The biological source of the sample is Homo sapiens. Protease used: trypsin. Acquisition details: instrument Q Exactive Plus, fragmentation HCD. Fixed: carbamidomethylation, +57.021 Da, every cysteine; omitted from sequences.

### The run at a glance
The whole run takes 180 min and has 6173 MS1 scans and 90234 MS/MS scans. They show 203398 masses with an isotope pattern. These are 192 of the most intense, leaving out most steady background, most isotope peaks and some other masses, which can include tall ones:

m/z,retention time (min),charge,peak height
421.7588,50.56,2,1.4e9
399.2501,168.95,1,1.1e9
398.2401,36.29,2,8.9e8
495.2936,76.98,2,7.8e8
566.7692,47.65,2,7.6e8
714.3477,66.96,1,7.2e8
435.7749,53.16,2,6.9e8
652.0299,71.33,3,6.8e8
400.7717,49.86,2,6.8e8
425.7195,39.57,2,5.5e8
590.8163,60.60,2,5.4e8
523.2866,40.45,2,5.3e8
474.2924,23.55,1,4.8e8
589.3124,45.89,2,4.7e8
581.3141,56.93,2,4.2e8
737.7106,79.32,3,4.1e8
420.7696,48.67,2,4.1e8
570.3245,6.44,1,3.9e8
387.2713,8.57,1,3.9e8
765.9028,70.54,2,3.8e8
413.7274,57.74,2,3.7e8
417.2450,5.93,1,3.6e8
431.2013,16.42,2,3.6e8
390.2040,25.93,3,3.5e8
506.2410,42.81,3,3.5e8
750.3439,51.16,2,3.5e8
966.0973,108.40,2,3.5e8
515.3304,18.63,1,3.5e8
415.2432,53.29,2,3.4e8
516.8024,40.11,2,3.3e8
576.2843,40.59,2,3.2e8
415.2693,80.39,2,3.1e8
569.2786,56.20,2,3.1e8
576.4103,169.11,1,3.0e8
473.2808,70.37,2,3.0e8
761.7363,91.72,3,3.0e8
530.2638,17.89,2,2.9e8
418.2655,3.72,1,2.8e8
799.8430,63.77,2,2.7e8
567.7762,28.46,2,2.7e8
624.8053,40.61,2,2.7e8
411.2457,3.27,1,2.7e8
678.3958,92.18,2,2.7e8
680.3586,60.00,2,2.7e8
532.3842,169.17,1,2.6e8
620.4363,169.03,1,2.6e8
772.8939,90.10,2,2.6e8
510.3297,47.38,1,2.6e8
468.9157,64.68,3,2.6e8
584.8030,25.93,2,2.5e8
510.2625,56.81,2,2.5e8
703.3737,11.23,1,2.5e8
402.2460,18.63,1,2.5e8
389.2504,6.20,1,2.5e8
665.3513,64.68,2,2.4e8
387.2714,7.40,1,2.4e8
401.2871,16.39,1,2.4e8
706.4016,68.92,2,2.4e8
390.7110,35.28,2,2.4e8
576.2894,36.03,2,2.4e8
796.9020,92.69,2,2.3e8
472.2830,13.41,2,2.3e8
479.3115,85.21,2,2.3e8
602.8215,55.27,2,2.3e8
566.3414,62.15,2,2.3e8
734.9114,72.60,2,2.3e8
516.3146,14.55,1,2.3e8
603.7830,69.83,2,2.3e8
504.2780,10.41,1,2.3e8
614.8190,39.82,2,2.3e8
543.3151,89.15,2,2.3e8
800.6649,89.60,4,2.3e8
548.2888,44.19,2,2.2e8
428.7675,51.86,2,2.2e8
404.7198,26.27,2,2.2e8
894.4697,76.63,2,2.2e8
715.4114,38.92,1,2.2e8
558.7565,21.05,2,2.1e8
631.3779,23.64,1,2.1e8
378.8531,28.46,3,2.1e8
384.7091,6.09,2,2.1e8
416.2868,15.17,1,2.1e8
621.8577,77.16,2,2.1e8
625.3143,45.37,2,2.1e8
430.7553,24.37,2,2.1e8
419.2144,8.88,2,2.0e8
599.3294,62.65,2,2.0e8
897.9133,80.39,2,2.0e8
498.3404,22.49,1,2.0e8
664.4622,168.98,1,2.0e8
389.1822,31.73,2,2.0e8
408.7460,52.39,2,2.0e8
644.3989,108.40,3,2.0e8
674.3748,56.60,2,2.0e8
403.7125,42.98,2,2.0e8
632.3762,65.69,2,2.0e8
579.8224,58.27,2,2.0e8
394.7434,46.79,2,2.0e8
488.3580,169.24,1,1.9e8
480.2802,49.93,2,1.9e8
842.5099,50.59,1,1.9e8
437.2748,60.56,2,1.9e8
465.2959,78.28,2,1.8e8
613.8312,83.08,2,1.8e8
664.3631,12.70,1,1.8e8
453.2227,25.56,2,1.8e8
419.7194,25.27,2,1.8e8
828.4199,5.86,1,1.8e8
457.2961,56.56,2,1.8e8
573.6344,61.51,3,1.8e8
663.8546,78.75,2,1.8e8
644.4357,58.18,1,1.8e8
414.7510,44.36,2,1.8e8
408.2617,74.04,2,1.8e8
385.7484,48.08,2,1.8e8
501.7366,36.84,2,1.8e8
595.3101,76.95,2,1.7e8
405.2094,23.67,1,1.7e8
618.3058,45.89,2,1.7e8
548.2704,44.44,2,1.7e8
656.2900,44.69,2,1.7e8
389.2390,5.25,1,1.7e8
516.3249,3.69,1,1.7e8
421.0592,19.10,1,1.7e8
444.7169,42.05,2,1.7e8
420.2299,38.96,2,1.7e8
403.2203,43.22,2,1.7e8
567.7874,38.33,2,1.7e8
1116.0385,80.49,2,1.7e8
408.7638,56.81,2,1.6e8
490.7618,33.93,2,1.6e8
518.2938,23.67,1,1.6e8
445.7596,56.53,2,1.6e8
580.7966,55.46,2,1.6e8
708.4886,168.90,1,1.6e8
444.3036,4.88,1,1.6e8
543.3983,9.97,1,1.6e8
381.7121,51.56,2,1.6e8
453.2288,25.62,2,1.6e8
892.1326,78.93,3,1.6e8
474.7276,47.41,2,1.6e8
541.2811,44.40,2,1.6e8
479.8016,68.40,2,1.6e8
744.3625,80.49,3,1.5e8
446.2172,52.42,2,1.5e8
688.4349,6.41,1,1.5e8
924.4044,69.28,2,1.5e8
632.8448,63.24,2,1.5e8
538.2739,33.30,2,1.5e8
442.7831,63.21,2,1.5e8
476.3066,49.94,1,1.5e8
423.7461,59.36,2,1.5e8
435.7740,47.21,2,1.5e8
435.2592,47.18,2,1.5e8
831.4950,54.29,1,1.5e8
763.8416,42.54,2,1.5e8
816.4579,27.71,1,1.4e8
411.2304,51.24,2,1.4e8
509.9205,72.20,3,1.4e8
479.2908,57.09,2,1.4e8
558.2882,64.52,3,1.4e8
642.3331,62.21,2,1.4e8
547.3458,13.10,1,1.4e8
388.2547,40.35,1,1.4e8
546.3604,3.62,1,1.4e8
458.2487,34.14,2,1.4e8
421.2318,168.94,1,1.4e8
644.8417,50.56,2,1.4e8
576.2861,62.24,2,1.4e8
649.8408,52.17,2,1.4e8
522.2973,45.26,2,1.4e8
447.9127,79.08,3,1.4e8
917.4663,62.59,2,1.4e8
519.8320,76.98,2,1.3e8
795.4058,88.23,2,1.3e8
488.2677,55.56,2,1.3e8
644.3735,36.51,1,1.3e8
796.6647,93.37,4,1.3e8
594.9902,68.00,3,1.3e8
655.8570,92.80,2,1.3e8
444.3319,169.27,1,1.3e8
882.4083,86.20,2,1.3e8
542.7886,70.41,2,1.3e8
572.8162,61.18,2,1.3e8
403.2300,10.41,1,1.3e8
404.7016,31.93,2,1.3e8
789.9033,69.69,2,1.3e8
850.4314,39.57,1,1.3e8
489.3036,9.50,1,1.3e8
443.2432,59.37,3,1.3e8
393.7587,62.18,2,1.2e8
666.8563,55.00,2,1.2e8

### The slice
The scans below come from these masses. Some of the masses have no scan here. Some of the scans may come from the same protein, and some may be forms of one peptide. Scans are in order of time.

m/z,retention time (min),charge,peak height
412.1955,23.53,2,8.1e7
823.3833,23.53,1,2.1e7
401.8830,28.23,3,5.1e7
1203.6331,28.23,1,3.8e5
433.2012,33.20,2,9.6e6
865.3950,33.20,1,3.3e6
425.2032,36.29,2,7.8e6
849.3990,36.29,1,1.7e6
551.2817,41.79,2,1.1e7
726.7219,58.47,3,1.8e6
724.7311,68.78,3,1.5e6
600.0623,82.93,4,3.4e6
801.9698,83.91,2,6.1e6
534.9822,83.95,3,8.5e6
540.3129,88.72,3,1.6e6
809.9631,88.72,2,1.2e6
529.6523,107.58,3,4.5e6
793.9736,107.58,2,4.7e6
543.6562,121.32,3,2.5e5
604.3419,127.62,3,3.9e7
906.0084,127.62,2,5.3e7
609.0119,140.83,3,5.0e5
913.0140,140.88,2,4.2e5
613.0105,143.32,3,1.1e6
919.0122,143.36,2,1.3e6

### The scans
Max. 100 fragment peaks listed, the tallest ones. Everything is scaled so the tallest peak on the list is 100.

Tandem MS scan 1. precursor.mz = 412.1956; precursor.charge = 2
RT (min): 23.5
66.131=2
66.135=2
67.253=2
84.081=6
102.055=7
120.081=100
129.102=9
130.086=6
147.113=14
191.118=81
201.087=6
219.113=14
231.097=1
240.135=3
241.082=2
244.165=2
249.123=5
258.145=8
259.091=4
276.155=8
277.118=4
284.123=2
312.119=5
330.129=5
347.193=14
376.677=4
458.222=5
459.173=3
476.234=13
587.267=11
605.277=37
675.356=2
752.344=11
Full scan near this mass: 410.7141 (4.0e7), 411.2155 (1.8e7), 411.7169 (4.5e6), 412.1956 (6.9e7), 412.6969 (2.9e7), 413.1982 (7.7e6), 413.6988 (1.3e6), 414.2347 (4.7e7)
Fragment matches: 120.08 is immonium F, 191.12 is a2, 605.28 is y5, 347.19 is y3, 219.11 is b2, 147.11 is y1, 476.23 is y4, 587.27 is y5-H2O, 752.34 is y6, 129.10 is y1-H2O, 276.16 is y2, 258.15 is y2-H2O, 102.06 is immonium E, 201.09 is int(EA), 130.09 is y1-NH3, 84.08 is immonium K-NH3, 458.22 is y4-H2O, 312.12 is int(EEA-H2O), 249.12 is int(FE-CO), 330.13 is int(EEA), 259.09 is int(EE), 376.68 is y6 2+, 277.12 is int(FE), 459.17 is int(EEAE), 241.08 is int(EE-H2O), 231.10 is int(EE-CO)
Ranked matches:
#1 AFEEAEK: 0.99
Protein: Transitional endoplasmic reticulum ATPase (VCP, P55072)

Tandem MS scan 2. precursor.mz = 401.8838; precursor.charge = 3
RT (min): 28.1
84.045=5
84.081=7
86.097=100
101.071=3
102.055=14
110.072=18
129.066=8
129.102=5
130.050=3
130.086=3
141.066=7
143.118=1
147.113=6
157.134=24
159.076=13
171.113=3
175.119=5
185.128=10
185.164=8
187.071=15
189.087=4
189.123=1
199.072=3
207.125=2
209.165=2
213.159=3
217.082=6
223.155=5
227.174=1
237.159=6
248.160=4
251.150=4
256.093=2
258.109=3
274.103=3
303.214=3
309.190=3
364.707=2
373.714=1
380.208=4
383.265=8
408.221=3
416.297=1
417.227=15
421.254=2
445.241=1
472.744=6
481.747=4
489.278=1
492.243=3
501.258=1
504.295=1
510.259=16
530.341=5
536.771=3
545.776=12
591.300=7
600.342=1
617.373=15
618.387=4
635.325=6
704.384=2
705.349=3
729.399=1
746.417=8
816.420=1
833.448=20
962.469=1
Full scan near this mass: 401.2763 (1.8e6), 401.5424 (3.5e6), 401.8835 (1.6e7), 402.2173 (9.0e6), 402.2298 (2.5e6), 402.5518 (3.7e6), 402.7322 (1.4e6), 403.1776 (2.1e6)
Fragment matches: 86.10 is immonium L/I, 157.13 is a2, 833.45 is y7, 510.26 is y9 2+, 417.23 is y7 2+, 187.07 is int(GE), 617.37 is y5, 102.06 is immonium E, 159.08 is int(GE-CO), 545.78 is y10 2+, 185.13 is b2, 746.42 is y6, 129.07 is int(AG), 84.08 is immonium K-NH3, 147.11 is y1, 217.08 is int(ES), 472.74 is y8-H2O 2+, 530.34 is y4, 129.10 is y1-H2O, 84.05 is immonium E-H2O, 481.75 is y8 2+, 189.09 is int(ES-CO), 274.10 is int(GES), 130.09 is y1-NH3, 408.22 is y7-H2O 2+, 199.07 is int(ES-H2O), 258.11 is int(AGE), 536.77 is y10-H2O 2+, 101.07 is int(AG-CO), 303.21 is y2, 309.19 is y5 2+, 364.71 is y6-H2O 2+, 256.09 is int(GES-H2O), 501.26 is y9-H2O 2+, 600.34 is y5-NH3, 416.30 is y3, 373.71 is y6 2+, 816.42 is y7-NH3
Ranked matches:
#1 LAGESESNLRK: 0.99
Protein: Transitional endoplasmic reticulum ATPase (VCP, P55072)

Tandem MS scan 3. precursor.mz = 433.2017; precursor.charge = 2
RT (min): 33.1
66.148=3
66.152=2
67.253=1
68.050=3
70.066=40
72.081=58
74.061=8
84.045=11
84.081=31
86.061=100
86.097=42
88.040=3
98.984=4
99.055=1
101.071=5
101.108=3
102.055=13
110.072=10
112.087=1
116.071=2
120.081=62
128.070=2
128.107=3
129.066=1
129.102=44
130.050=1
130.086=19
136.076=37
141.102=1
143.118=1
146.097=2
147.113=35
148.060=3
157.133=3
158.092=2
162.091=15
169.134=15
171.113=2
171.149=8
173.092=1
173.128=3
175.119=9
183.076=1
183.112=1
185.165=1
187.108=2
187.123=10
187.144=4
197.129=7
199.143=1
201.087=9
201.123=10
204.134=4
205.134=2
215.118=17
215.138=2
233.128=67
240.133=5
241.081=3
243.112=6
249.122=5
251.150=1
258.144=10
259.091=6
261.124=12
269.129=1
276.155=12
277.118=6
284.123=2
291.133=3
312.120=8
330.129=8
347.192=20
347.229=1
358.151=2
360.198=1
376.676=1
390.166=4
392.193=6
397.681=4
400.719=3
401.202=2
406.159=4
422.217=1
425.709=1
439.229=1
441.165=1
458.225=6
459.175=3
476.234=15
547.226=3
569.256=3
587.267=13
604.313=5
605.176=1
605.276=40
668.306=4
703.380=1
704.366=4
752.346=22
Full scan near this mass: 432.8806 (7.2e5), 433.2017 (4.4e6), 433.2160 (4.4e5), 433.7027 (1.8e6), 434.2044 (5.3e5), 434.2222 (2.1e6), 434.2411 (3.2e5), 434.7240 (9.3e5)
Against scan 1, this peptide measures about 42.01 Da heavier. The peaks in common include scan 1's y1, y2, y3, y4, y5, y6 and y6 2+. Shifted by that mass: that scan's b2 to 261.12.
Fragment matches: 86.06 is a1, 233.13 is a2, 120.08 is immonium F, 129.10 is y1-H2O, 605.28 is y5, 147.11 is y1, 84.08 is immonium K-NH3, 752.35 is y6, 347.19 is y3, 130.09 is y1-NH3, 476.23 is y4, 102.06 is immonium E, 587.27 is y5-H2O, 276.16 is y2, 261.12 is b2, 84.05 is immonium E-H2O, 258.14 is y2-H2O, 201.09 is int(EA), 330.13 is int(EEA), 312.12 is int(EEA-H2O), 458.23 is y4-H2O, 243.11 is b2-H2O, 277.12 is int(FE), 259.09 is int(EE), 249.12 is int(FE-CO), 406.16 is int(FEE), 390.17 is b3, 241.08 is int(EE-H2O), 459.18 is int(EEAE), 101.11 is immonium K, 183.08 is int(EA-H2O), 376.68 is y6 2+, 173.09 is int(EA-CO)
Ranked matches:
#1 (+42.01)-AFEEAEK: 0.85
Protein: Transitional endoplasmic reticulum ATPase (VCP, P55072)

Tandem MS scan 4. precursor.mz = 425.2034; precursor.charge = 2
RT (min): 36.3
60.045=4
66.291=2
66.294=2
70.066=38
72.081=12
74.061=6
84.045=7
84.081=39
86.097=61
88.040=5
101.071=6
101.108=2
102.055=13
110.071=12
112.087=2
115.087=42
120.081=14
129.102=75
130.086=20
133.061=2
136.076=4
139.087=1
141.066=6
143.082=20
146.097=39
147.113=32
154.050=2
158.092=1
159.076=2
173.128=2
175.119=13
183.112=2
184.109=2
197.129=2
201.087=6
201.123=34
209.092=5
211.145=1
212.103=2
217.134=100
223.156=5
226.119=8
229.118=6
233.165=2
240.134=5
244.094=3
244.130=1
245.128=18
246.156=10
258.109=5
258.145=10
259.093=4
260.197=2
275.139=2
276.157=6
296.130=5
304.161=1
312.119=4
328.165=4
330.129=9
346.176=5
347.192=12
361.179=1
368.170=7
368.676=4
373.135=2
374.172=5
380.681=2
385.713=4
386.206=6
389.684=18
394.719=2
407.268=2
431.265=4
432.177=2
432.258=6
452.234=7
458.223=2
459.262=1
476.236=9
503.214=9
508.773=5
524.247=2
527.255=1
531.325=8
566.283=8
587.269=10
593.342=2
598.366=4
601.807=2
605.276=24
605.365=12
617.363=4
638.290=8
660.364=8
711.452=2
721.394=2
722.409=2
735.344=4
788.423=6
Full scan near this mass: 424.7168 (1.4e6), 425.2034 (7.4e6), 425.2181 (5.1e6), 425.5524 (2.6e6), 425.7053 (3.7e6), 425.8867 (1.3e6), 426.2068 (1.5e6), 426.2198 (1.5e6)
Relative to scan 1, this peptide measures about 26.02 Da heavier. Recurring here: that scan's y1, y2, y3, y4 and y5. Moved by the same mass: that scan's b2 to 245.13.
Fragment matches: 217.13 is a2, 129.10 is y1-H2O, 84.08 is immonium K-NH3, 70.07 is a1, 147.11 is y1, 605.28 is y5, 130.09 is y1-NH3, 245.13 is b2, 120.08 is immonium F, 102.06 is immonium E, 347.19 is y3, 587.27 is y5-H2O, 258.15 is y2-H2O, 476.24 is y4, 330.13 is int(EEA), 503.21 is b4, 84.05 is immonium E-H2O, 276.16 is y2, 374.17 is b3, 346.18 is a3, 312.12 is int(EEA-H2O), 458.22 is y4-H2O, 101.11 is immonium K
Ranked matches:
#1 (+26.02)-AFEEAEK: 0.85
Protein: Transitional endoplasmic reticulum ATPase (VCP, P55072)

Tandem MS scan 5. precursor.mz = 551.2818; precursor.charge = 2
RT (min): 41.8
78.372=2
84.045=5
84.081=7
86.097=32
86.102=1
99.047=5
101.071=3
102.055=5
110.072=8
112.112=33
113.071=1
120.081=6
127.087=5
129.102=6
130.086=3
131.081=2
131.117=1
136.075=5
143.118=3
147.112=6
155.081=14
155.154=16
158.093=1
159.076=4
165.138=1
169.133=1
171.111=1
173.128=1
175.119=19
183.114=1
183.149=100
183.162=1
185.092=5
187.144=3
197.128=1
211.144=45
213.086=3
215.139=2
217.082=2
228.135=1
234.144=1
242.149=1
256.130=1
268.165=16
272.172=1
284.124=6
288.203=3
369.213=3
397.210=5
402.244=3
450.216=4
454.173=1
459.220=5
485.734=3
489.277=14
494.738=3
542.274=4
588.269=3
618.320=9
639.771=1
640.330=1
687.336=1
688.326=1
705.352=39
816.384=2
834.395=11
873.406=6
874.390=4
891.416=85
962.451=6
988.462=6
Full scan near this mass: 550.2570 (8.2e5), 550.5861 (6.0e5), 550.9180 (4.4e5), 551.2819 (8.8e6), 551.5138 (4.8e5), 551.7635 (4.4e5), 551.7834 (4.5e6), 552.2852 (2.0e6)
Fragment matches: 183.15 is a2, 891.42 is y8, 211.14 is b2, 705.35 is y6, 112.11 is a1, 86.10 is immonium L/I, 175.12 is y1, 268.17 is b3, 489.28 is y4, 834.40 is y7, 618.32 is y5, 873.41 is y8-H2O, 962.45 is y9, 397.21 is b4, 102.06 is immonium E, 84.05 is immonium E-H2O, 542.27 is prec-H2O 2+, 874.39 is y8-NH3, 288.20 is y2, 369.21 is a4, 402.24 is y3, 217.08 is int(ES), 816.38 is y7-H2O, 158.09 is y1-NH3, 228.14 is int(NL), 688.33 is y6-NH3, 687.34 is y6-H2O
Ranked matches:
#1 (+26.02)-LAGESESNLR: 0.60
Protein: Transitional endoplasmic reticulum ATPase (VCP, P55072), if the peptide is right

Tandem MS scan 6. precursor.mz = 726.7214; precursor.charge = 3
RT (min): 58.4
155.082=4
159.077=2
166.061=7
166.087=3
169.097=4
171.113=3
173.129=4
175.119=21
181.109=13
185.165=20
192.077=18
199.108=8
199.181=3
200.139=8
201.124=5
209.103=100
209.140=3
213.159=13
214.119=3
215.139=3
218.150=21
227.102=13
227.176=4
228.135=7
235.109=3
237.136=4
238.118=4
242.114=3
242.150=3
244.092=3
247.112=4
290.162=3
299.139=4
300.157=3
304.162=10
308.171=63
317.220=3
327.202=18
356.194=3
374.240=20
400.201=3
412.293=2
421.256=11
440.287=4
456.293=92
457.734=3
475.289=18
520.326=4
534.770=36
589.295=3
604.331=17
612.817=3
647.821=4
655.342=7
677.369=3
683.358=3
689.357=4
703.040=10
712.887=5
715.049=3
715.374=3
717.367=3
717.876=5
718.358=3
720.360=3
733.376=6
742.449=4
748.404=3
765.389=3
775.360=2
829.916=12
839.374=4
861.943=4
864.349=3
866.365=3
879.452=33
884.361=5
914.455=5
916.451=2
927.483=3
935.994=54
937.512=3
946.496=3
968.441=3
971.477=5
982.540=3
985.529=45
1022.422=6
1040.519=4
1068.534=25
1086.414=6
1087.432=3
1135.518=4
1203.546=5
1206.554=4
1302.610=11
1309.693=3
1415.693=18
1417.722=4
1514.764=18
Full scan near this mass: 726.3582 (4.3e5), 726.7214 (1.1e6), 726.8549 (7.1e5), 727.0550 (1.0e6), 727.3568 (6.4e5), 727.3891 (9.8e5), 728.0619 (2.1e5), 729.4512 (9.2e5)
Fragment matches: 209.10 is b2, 456.29 is y4, 308.17 is b3, 935.99 is y17 2+, 985.53 is y18 2+, 879.45 is y16 2+, 175.12 is y1, 185.17 is int(VI-CO), 181.11 is a2, 213.16 is int(VI), 829.92 is y15 2+, 421.26 is b4, 703.04 is y19 3+, 201.12 is int(SI), 712.89 is y13 2+, 237.14 is int(HV), 1040.52 is b10, 173.13 is int(SI-CO), 169.10 is int(PA), 520.33 is b5, 748.40 is y14 2+, 290.16 is b3-H2O, 677.37 is y12 2+, 209.14 is int(HV-CO), 982.54 is y9, 927.48 is y17-NH3 2+, 683.36 is b6
Ranked matches:
#1 AHVIVM(+31.99)AATNRPNSIDPALR: 0.90
Protein: Transitional endoplasmic reticulum ATPase (VCP, P55072)

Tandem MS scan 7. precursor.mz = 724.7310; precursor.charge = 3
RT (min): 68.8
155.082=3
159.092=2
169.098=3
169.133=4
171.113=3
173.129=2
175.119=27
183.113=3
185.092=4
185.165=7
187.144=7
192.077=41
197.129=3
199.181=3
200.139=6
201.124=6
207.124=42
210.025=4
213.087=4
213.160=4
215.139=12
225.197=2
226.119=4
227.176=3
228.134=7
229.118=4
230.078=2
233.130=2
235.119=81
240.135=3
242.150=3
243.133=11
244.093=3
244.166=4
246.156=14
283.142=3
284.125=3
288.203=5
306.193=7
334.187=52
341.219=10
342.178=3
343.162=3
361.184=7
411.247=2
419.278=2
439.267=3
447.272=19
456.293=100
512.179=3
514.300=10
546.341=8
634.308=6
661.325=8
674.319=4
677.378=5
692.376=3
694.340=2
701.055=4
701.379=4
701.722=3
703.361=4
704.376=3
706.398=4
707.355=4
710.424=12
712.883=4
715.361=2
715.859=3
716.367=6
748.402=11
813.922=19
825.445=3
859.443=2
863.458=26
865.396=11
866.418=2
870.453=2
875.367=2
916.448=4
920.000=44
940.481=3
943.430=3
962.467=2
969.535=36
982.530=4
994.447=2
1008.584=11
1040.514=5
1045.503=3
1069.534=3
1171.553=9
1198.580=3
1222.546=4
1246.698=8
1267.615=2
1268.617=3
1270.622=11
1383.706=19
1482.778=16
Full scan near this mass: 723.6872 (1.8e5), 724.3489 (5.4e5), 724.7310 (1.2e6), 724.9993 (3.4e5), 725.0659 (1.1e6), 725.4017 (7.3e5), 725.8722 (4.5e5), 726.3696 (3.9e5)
Relative to scan 6, the neutral mass is about 5.97 Da lighter. Shared peaks include scan 6's y1, y4, y9, y13 2+ and y14 2+. Moved by the same mass: that scan's b6 to 677.38.
Fragment matches: 456.29 is y4, 235.12 is b2, 334.19 is b3, 920.00 is y17 2+, 207.12 is a2, 969.54 is y18 2+, 175.12 is y1, 863.46 is y16 2+, 813.92 is y15 2+, 447.27 is b4, 748.40 is y14 2+, 546.34 is b5, 306.19 is a3, 185.17 is int(VI-CO), 201.12 is int(SI), 288.20 is y2, 677.38 is b6, 213.16 is int(VI), 712.88 is y13 2+, 982.53 is y9, 185.09 is int(DP-CO), 229.12 is int(ID), 701.38 is b13 2+, 213.09 is int(DP), 704.38 is y13-NH3 2+, 284.13 is int(DPA), 169.10 is int(PA), 692.38 is b13-H2O 2+, 183.11 is int(SI-H2O), 439.27 is y4-NH3, 173.13 is int(SI-CO), 419.28 is a4
Ranked matches:
#1 (+26.02)-AHVIVMAATNRPNSIDPALR: 0.70
Protein: Transitional endoplasmic reticulum ATPase (VCP, P55072), if the peptide is right

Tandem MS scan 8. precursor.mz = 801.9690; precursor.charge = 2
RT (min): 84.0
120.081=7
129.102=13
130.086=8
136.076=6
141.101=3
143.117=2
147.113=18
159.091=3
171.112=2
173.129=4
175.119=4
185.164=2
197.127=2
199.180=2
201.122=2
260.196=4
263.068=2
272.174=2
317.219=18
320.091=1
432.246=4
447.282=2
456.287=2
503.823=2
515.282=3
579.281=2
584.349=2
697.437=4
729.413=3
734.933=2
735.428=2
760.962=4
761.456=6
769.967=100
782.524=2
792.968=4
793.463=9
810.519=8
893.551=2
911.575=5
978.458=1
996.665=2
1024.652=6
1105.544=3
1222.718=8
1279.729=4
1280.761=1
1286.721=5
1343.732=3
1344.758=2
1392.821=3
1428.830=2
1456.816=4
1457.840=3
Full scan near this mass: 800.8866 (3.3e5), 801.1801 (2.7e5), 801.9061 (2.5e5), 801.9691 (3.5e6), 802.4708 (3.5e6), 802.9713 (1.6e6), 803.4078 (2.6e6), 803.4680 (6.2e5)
Fragment matches: 769.97 is prec-CH4SO 2+, 317.22 is y3, 147.11 is y1, 129.10 is y1-H2O, 793.46 is prec-NH3 2+, 130.09 is y1-NH3, 810.52 is b7, 1222.72 is b11-CH4SO, 1024.65 is b9, 1286.72 is b11, 911.58 is b8, 432.25 is y4, 1279.73 is b12-CH4SO, 792.97 is prec-H2O 2+, 260.20 is y2, 1456.82 is b13, 697.44 is b6, 1392.82 is b13-CH4SO, 1343.73 is b12, 515.28 is y5-CH4SO, 729.41 is y7-CH4SO, 503.82 is b9-H2O 2+, 1428.83 is y13-H2O, 579.28 is y5, 447.28 is b8-H2O 2+, 456.29 is b4, 893.55 is b8-H2O, 782.52 is a7, 584.35 is b5, 320.09 is int(M(+15.99)DG)
Ranked matches:
#1 RIVSQLLTLM(+15.99)DGLK: 0.99
Protein: Transitional endoplasmic reticulum ATPase (VCP, P55072)

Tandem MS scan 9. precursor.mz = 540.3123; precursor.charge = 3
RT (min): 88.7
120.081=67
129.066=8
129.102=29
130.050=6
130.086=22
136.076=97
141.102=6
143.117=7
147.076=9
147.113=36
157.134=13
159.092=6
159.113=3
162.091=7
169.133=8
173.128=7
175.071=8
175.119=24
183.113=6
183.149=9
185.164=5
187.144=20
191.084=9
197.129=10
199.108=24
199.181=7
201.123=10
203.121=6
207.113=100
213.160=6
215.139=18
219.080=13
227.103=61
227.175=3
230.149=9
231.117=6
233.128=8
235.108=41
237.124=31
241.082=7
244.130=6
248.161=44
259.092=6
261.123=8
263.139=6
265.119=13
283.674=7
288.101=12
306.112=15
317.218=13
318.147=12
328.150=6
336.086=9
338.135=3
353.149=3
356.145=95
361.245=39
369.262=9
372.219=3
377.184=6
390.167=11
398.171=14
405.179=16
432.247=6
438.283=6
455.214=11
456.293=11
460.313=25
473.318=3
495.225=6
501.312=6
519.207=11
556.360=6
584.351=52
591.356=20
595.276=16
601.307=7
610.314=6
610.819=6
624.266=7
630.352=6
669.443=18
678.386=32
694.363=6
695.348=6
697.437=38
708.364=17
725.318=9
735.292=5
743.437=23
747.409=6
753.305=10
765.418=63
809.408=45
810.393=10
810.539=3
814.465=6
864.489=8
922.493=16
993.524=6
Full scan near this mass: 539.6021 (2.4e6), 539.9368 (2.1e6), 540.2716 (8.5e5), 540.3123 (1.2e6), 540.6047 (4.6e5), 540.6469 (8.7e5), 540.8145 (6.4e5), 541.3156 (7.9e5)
Compared with scan 8, this peptide measures about 15.99 Da heavier. Shared peaks include scan 8's b4, b5, b6, y1, y3 and y4. Moved by the same mass: scan 8's y5 to 595.28.
Fragment matches: 584.35 is b5, 809.41 is y7, 697.44 is b6, 147.11 is y1, 129.10 is y1-H2O, 130.09 is y1-NH3, 669.44 is a6, 708.36 is y6, 595.28 is y5, 922.49 is y8, 317.22 is y3, 456.29 is b4, 369.26 is b3, 283.67 is b5-H2O 2+, 432.25 is y4, 438.28 is b4-H2O, 556.36 is a5, 159.11 is y3 2+
Ranked matches:
#1 RIVSQLLTLM(+31.99)DGLK: 0.90
Protein: Transitional endoplasmic reticulum ATPase (VCP, P55072)

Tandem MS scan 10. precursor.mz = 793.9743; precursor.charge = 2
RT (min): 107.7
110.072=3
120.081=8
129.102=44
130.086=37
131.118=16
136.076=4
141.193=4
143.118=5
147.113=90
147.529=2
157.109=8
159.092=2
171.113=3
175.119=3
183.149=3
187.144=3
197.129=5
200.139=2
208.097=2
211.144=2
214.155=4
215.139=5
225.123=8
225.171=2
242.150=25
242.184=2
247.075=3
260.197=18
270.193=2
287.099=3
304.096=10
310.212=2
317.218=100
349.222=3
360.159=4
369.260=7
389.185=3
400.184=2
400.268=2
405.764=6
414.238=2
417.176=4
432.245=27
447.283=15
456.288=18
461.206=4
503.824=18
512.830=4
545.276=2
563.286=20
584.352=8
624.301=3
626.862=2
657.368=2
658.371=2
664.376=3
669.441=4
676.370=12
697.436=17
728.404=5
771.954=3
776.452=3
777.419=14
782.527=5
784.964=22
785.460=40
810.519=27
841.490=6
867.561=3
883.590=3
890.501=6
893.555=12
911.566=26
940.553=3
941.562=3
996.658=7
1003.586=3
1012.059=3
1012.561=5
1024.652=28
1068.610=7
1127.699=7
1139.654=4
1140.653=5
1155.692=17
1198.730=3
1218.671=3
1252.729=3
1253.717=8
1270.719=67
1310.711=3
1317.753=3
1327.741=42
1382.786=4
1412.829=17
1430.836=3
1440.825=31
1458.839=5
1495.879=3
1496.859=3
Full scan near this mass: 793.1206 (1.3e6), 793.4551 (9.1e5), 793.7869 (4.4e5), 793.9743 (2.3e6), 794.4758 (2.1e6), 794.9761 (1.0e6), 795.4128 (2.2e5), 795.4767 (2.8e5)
Compared with scan 8, the neutral mass is about 15.99 Da lighter. The peaks in common include scan 8's b6, b7, b8, b9, y1, y2, y3 and y4. Shifted by that mass: that scan's b11 to 1270.72, b12 to 1327.74, b13 to 1440.83, y5 to 563.29.
Fragment matches: 317.22 is y3, 147.11 is y1, 1270.72 is b11, 129.10 is y1-H2O, 1327.74 is b12, 785.46 is prec-NH3 2+, 130.09 is y1-NH3, 1440.83 is b13, 1024.65 is b9, 432.25 is y4, 810.52 is b7, 911.57 is b8, 784.96 is prec-H2O 2+, 563.29 is y5, 456.29 is b4, 260.20 is y2, 503.82 is b9-H2O 2+, 1412.83 is y13-H2O, 1155.69 is b10, 697.44 is b6, 447.28 is b8-H2O 2+, 777.42 is y7, 676.37 is y6, 893.56 is b8-H2O, 304.10 is int(MDG), 584.35 is b5, 996.66 is a9, 1127.70 is a10, 369.26 is b3, 890.50 is y8, 405.76 is b7 2+, 782.53 is a7, 143.12 is int(GL-CO), 215.14 is int(LT), 197.13 is int(LT-H2O), 461.21 is int(TLMD), 360.16 is int(LMD), 669.44 is a6, 512.83 is b9 2+, 1218.67 is y11, 1003.59 is y9, 1430.84 is y13, 171.11 is int(GL), 247.08 is int(MD), 664.38 is b12 2+, 1317.75 is y12, 1310.71 is b12-NH3, 187.14 is int(LT-CO), 414.24 is y4-H2O, 626.86 is b11-H2O 2+, 242.18 is y2-H2O, 270.19 is b2, 545.28 is y5-H2O
Ranked matches:
#1 RIVSQLLTLMDGLK: 0.99
Protein: Transitional endoplasmic reticulum ATPase (VCP, P55072)
Looks chimeric with: LQLNGNLQLELAQVLAQERPK/3 at m/z 792.46, with 242.15 is b2, 400.27 is y3, 657.37 is y5, 728.40 is y6, 841.49 is y7, 940.55 is y8, 1068.61 is y9, 1139.65 is y10, 1252.73 is y11

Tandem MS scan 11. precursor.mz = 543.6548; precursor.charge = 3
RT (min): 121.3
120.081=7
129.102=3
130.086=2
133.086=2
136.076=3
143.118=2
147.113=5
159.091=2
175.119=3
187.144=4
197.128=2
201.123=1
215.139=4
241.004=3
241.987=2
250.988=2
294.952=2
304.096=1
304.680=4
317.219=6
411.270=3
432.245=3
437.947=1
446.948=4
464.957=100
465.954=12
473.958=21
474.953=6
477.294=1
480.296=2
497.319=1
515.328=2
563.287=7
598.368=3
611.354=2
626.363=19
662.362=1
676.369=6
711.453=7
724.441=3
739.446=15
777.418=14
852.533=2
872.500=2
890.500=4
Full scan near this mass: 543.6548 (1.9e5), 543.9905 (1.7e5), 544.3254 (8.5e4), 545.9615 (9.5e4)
Compared with scan 10, this peptide measures about 42.01 Da heavier. The peaks in common include that scan's y1, y3, y4, y5, y6, y7 and y8. Moved by the same mass: scan 10's b3 to 411.27, b5 to 626.36, b6 to 739.45, b7 to 852.53.
Fragment matches: 626.36 is b5, 739.45 is b6, 777.42 is y7, 563.29 is y5, 711.45 is a6, 317.22 is y3, 676.37 is y6, 147.11 is y1, 890.50 is y8, 304.68 is b5-H2O 2+, 129.10 is y1-H2O, 411.27 is b3, 432.25 is y4, 598.37 is a5, 852.53 is b7, 480.30 is b4-H2O, 130.09 is y1-NH3, 477.29 is b8 2+, 304.10 is int(MDG)
Ranked matches:
#1 (+42.01)-RIVSQLLTLMDGLK: 0.80
Protein: Transitional endoplasmic reticulum ATPase (VCP, P55072), if the peptide is right

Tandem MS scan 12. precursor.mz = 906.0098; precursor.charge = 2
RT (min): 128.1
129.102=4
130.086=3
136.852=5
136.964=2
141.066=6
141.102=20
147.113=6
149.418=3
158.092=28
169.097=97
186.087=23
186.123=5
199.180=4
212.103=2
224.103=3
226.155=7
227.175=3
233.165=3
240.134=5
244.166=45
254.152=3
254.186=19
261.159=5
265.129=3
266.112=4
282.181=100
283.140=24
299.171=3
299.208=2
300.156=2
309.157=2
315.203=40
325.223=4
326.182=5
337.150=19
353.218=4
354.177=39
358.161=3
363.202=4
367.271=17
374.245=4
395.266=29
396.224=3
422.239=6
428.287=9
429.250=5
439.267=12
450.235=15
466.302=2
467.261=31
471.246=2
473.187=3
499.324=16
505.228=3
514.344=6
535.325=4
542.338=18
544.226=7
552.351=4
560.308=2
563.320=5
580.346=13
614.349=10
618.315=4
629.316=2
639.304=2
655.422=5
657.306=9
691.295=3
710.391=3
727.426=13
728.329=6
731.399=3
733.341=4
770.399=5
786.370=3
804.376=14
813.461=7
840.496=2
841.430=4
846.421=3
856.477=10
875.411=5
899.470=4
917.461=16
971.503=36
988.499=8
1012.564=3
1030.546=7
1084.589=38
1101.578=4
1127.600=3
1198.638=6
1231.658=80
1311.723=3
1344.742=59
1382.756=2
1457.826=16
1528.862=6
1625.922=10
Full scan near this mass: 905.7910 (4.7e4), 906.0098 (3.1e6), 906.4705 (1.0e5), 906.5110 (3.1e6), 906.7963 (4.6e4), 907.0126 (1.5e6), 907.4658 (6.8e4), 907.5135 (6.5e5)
Fragment matches: 282.18 is int(PAI), 169.10 is int(AP), 1231.66 is y11, 1344.74 is y12, 244.17 is y2, 315.20 is y3, 354.18 is b4, 971.50 is y9, 467.26 is b5, 395.27 is int(PAII), 158.09 is a2, 283.14 is b3, 186.09 is b2, 141.10 is int(AP-CO), 337.15 is b4-NH3, 499.32 is y5, 1457.83 is y13, 450.24 is b5-NH3, 580.35 is b6, 439.27 is a5, 856.48 is y8, 1625.92 is y15, 614.35 is y6, 428.29 is y4, 813.46 is y15 2+, 226.16 is y2-H2O, 147.11 is y1, 1528.86 is y14, 563.32 is b6-NH3, 655.42 is int(PAIIFI), 240.13 is int(APA), 261.16 is int(IF), 326.18 is a4, 199.18 is int(II-CO), 266.11 is b3-NH3, 552.35 is a6, 129.10 is y1-H2O, 353.22 is int(APAI), 374.25 is int(IIF), 505.23 is int(FIDE), 227.18 is int(II), 233.17 is int(IF-CO), 358.16 is int(IDE), 710.39 is b7-NH3, 473.19 is int(DELD), 265.13 is b3-H2O, 130.09 is y1-NH3, 300.16 is int(LDA), 840.50 is b8, 471.25 is int(IDEL)
Ranked matches:
#1 NAPAIIFIDELDAIAPK: 0.99
Protein: Transitional endoplasmic reticulum ATPase (VCP, P55072)

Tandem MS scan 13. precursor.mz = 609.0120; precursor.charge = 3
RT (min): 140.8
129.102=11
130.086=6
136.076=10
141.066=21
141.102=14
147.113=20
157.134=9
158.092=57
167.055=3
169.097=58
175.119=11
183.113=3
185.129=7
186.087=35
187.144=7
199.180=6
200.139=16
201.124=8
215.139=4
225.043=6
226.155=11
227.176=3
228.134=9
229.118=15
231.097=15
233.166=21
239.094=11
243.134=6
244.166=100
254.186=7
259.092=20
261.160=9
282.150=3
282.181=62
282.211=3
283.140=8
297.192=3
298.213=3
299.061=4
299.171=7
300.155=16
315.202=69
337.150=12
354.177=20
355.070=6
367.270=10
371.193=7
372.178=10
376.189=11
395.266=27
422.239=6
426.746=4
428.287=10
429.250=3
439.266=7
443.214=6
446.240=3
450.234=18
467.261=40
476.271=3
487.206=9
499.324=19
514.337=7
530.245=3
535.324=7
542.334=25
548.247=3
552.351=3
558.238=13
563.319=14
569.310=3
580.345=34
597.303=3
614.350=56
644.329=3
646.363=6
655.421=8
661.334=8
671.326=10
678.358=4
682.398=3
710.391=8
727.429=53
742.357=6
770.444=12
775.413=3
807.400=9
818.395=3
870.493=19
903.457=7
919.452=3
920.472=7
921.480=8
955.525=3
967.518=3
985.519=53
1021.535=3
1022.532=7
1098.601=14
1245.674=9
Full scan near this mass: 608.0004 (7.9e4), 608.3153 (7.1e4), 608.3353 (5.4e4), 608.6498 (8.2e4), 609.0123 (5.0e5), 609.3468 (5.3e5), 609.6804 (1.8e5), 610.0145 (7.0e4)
Relative to scan 12, the neutral mass is about 14.01 Da heavier. Shared peaks include that scan's b5, b6, y1, y2, y3, y4, y5 and y6. Moved by the same mass: scan 12's y8 to 870.49, y9 to 985.52, y11 to 1245.67.
Fragment matches: 244.17 is y2, 315.20 is y3, 282.18 is int(PAI), 169.10 is int(AP), 158.09 is a2, 614.35 is y6, 727.43 is y7, 985.52 is y9, 467.26 is b5, 186.09 is b2, 580.35 is b6, 395.27 is int(PAII), 542.33 is int(PAIIF), 233.17 is int(IF-CO), 259.09 is int(DE(+14.02)), 354.18 is b4, 147.11 is y1, 499.32 is y5, 870.49 is y8, 450.23 is b5-NH3, 300.16 is int(LDA), 229.12 is int(ID), 231.10 is int(DE(+14.02)-CO), 141.10 is int(AP-CO), 563.32 is b6-NH3, 337.15 is b4-NH3, 376.19 is int(FID), 129.10 is y1-H2O, 226.16 is y2-H2O, 428.29 is y4, 372.18 is int(IDE(+14.02)), 157.13 is int(AI-CO), 261.16 is int(IF), 1245.67 is y11, 487.21 is int(DE(+14.02)LD), 201.12 is int(ID-CO), 710.39 is b7-NH3, 655.42 is int(PAIIFI), 283.14 is b3, 371.19 is int(DAIA), 439.27 is a5, 185.13 is int(AI), 130.09 is y1-NH3, 199.18 is int(II-CO), 443.21 is int(E(+14.02)LDA), 426.75 is y8-H2O 2+, 227.18 is int(II), 552.35 is a6, 955.53 is b9, 967.52 is y9-H2O, 297.19 is y3-H2O, 298.21 is int(AII)
Ranked matches:
#1 NAPAIIFIDE(+14.02)LDAIAPK: 0.90
Protein: Transitional endoplasmic reticulum ATPase (VCP, P55072)

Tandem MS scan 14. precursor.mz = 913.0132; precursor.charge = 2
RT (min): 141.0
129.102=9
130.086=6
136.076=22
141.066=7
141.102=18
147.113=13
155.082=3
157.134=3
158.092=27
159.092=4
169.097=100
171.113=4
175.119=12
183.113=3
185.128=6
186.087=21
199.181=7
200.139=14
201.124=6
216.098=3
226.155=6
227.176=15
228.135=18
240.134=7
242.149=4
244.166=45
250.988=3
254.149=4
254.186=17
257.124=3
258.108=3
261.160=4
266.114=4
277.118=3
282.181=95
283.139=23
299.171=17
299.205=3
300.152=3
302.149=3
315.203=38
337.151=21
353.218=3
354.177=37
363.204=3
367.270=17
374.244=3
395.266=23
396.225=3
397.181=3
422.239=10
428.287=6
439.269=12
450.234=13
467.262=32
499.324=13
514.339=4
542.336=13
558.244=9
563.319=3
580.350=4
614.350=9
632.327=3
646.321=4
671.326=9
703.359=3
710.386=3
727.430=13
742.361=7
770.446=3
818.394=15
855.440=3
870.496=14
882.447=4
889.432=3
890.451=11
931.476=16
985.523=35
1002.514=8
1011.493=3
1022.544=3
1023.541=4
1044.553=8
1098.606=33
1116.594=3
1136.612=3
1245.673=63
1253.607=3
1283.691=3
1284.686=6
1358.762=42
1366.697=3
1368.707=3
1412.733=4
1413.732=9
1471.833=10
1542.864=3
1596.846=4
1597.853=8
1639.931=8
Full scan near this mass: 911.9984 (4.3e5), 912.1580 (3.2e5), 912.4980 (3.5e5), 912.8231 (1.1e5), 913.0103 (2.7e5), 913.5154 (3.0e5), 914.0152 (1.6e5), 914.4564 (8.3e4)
The same neutral mass as scan 13, at another charge and at about the same time. Recurring here: scan 13's y3, y4, y5, y6, y7, y8, y9 and y11.
Fragment matches: 169.10 is int(AP), 282.18 is int(PAI), 1245.67 is y11, 244.17 is y2, 1358.76 is y12, 315.20 is y3, 354.18 is b4, 985.52 is y9, 1098.61 is y10, 467.26 is b5, 158.09 is a2, 395.27 is int(PAII), 283.14 is b3, 337.15 is b4-NH3, 186.09 is b2, 141.10 is int(AP-CO), 227.18 is int(II), 870.50 is y8, 542.34 is int(PAIIF), 727.43 is y7, 499.32 is y5, 450.23 is b5-NH3, 147.11 is y1, 439.27 is a5, 1471.83 is y13, 129.10 is y1-H2O, 614.35 is y6, 1639.93 is y15, 240.13 is int(APA), 199.18 is int(II-CO), 428.29 is y4, 226.16 is y2-H2O, 130.09 is y1-NH3, 185.13 is int(AI), 261.16 is int(IF), 266.11 is b3-NH3, 580.35 is b6, 157.13 is int(AI-CO), 1542.86 is y14, 353.22 is int(APAI), 563.32 is b6-NH3, 710.39 is b7-NH3, 374.24 is int(IIF)
Ranked matches:
#1 NAPAIIFIDE(+14.02)LDAIAPK: 0.90
Protein: Transitional endoplasmic reticulum ATPase (VCP, P55072)

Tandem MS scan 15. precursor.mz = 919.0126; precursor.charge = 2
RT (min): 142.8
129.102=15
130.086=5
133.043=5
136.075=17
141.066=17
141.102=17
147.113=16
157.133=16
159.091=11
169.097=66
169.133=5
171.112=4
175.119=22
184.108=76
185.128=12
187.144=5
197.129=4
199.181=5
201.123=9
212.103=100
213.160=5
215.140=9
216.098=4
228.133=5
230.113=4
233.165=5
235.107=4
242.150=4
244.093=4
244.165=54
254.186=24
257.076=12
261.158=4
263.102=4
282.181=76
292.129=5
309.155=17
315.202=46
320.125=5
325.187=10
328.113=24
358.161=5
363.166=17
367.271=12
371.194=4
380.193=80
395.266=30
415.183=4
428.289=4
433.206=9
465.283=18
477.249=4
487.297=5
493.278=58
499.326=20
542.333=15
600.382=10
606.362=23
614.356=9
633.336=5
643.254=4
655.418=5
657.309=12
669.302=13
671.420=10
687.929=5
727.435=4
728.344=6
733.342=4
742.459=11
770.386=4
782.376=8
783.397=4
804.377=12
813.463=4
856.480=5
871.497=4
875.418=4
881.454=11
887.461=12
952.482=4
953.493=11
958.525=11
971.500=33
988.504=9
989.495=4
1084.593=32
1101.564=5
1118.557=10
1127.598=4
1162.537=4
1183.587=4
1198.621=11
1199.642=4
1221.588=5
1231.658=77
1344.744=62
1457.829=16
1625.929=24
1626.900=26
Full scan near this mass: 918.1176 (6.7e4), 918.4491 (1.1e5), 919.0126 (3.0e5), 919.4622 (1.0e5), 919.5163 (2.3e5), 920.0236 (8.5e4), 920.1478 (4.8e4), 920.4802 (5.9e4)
Compared with scan 12, this peptide measures about 26.01 Da heavier. The peaks in common include that scan's y6, y8, y9, y11, y12, y13, y15 and y15 2+. Moved by the same mass: scan 12's b4 to 380.19, b5 to 493.28, b6 to 606.36.
Fragment matches: 212.10 is b2, 380.19 is b4, 1231.66 is y11, 282.18 is int(PAI), 184.11 is a2, 169.10 is int(AP), 1344.74 is y12, 493.28 is b5, 244.17 is y2, 315.20 is y3, 971.50 is y9, 1084.59 is y10, 395.27 is int(PAII), 1625.93 is y15, 606.36 is b6, 499.33 is y5, 465.28 is a5, 309.16 is b3, 141.10 is int(AP-CO), 141.07 is b1, 363.17 is b4-NH3, 157.13 is int(AI-CO), 147.11 is y1, 1457.83 is y13, 129.10 is y1-H2O, 542.33 is int(PAIIF), 185.13 is int(AI), 953.49 is y9-H2O, 614.36 is y6, 292.13 is b3-NH3, 856.48 is y8, 233.17 is int(IF-CO), 130.09 is y1-NH3, 655.42 is int(PAIIFI), 358.16 is int(IDE), 727.44 is y7, 428.29 is y4, 261.16 is int(IF), 813.46 is y15 2+, 371.19 is int(DAIA), 477.25 is y9-H2O 2+
Ranked matches:
#1 (+26.02)-NAPAIIFIDELDAIAPK: 0.90
Protein: Transitional endoplasmic reticulum ATPase (VCP, P55072)

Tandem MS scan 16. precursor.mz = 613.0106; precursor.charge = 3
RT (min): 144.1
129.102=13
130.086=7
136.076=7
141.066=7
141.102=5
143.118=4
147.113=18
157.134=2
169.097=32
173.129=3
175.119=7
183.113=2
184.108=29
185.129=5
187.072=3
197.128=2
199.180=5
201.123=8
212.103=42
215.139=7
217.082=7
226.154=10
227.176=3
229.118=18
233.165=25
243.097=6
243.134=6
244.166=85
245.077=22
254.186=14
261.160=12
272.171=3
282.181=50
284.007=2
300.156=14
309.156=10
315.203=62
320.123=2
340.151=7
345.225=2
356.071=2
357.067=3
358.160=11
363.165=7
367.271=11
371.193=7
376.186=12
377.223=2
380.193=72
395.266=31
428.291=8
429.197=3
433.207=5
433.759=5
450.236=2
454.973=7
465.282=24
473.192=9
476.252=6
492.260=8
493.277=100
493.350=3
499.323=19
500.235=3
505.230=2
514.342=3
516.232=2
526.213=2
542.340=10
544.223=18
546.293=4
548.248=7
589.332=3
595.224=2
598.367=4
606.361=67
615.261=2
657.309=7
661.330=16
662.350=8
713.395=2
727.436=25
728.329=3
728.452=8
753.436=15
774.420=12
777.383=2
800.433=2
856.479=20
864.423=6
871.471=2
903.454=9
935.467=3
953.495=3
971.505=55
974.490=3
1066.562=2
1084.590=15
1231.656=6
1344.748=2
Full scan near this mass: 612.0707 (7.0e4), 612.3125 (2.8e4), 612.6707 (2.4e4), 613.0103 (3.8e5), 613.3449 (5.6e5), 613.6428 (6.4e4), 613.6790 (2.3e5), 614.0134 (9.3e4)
Same neutral mass as scan 15, at another charge. Shared peaks include that scan's y4, y5, y7, y8, y9, y10, y11 and y12.
Fragment matches: 493.28 is b5, 244.17 is y2, 380.19 is b4, 606.36 is b6, 315.20 is y3, 971.51 is y9, 282.18 is int(PAI), 212.10 is b2, 169.10 is int(AP), 395.27 is int(PAII), 184.11 is a2, 727.44 is y7, 233.17 is int(IF-CO), 465.28 is a5, 245.08 is int(DE), 856.48 is y8, 499.32 is y5, 147.11 is y1, 229.12 is int(ID), 1084.59 is y10, 753.44 is b7, 300.16 is int(LDA), 129.10 is y1-H2O, 376.19 is int(FID), 261.16 is int(IF), 358.16 is int(IDE), 309.16 is b3, 226.15 is y2-H2O, 473.19 is int(DELD), 201.12 is int(ID-CO), 428.29 is y4, 340.15 is int(IDE-H2O), 371.19 is int(DAIA), 215.14 is int(EL-CO), 363.17 is b4-NH3, 141.07 is b1, 217.08 is int(DE-CO), 130.09 is y1-NH3, 476.25 is b5-NH3, 1231.66 is y11, 243.13 is int(EL), 185.13 is int(AI), 141.10 is int(AP-CO), 199.18 is int(II-CO), 429.20 is int(ELDA), 953.50 is y9-H2O, 589.33 is b6-NH3, 227.18 is int(II), 187.07 is int(DA), 505.23 is int(FIDE), 1344.75 is y12, 157.13 is int(AI-CO)
Ranked matches:
#1 (+26.02)-NAPAIIFIDELDAIAPK: 0.85
Protein: Transitional endoplasmic reticulum ATPase (VCP, P55072)

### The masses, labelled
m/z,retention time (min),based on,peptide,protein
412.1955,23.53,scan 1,AFEEAEK,VCP
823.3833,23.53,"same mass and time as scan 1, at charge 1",AFEEAEK,VCP
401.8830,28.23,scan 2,LAGESESNLRK,VCP
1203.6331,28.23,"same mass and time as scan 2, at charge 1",LAGESESNLRK,VCP
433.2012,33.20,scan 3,(+42.01)-AFEEAEK,VCP
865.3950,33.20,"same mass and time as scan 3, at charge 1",(+42.01)-AFEEAEK,VCP
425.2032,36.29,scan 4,(+26.02)-AFEEAEK,VCP
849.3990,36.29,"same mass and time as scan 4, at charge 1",(+26.02)-AFEEAEK,VCP
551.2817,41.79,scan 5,(+26.02)-LAGESESNLR (uncertain),"VCP, if the peptide is right"
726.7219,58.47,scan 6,AHVIVM(+31.99)AATNRPNSIDPALR,VCP
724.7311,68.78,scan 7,(+26.02)-AHVIVMAATNRPNSIDPALR (uncertain),"VCP, if the peptide is right"
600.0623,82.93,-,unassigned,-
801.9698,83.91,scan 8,RIVSQLLTLM(+15.99)DGLK,VCP
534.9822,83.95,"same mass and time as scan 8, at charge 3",RIVSQLLTLM(+15.99)DGLK,VCP
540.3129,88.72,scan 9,RIVSQLLTLM(+31.99)DGLK,VCP
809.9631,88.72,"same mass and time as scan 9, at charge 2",RIVSQLLTLM(+31.99)DGLK,VCP
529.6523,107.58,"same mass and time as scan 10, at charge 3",RIVSQLLTLMDGLK,VCP
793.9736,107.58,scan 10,RIVSQLLTLMDGLK,VCP
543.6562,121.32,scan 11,(+42.01)-RIVSQLLTLMDGLK (uncertain),"VCP, if the peptide is right"
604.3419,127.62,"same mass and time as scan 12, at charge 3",NAPAIIFIDELDAIAPK,VCP
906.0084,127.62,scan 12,NAPAIIFIDELDAIAPK,VCP
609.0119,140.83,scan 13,NAPAIIFIDE(+14.02)LDAIAPK,VCP
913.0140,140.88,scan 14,NAPAIIFIDE(+14.02)LDAIAPK,VCP
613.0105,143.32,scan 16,(+26.02)-NAPAIIFIDELDAIAPK,VCP
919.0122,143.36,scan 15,(+26.02)-NAPAIIFIDELDAIAPK,VCP

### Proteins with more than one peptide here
- Scans 1, 2, 3, 4, 6, 8, 9, 10, 12, 13, 14, 15 and 16: 5 peptides of Transitional endoplasmic reticulum ATPase (VCP, P55072). These scans cover residues 278-312, 323-336 and 339-358 of its 806 residues. Scans 5, 7 and 11 may belong here too.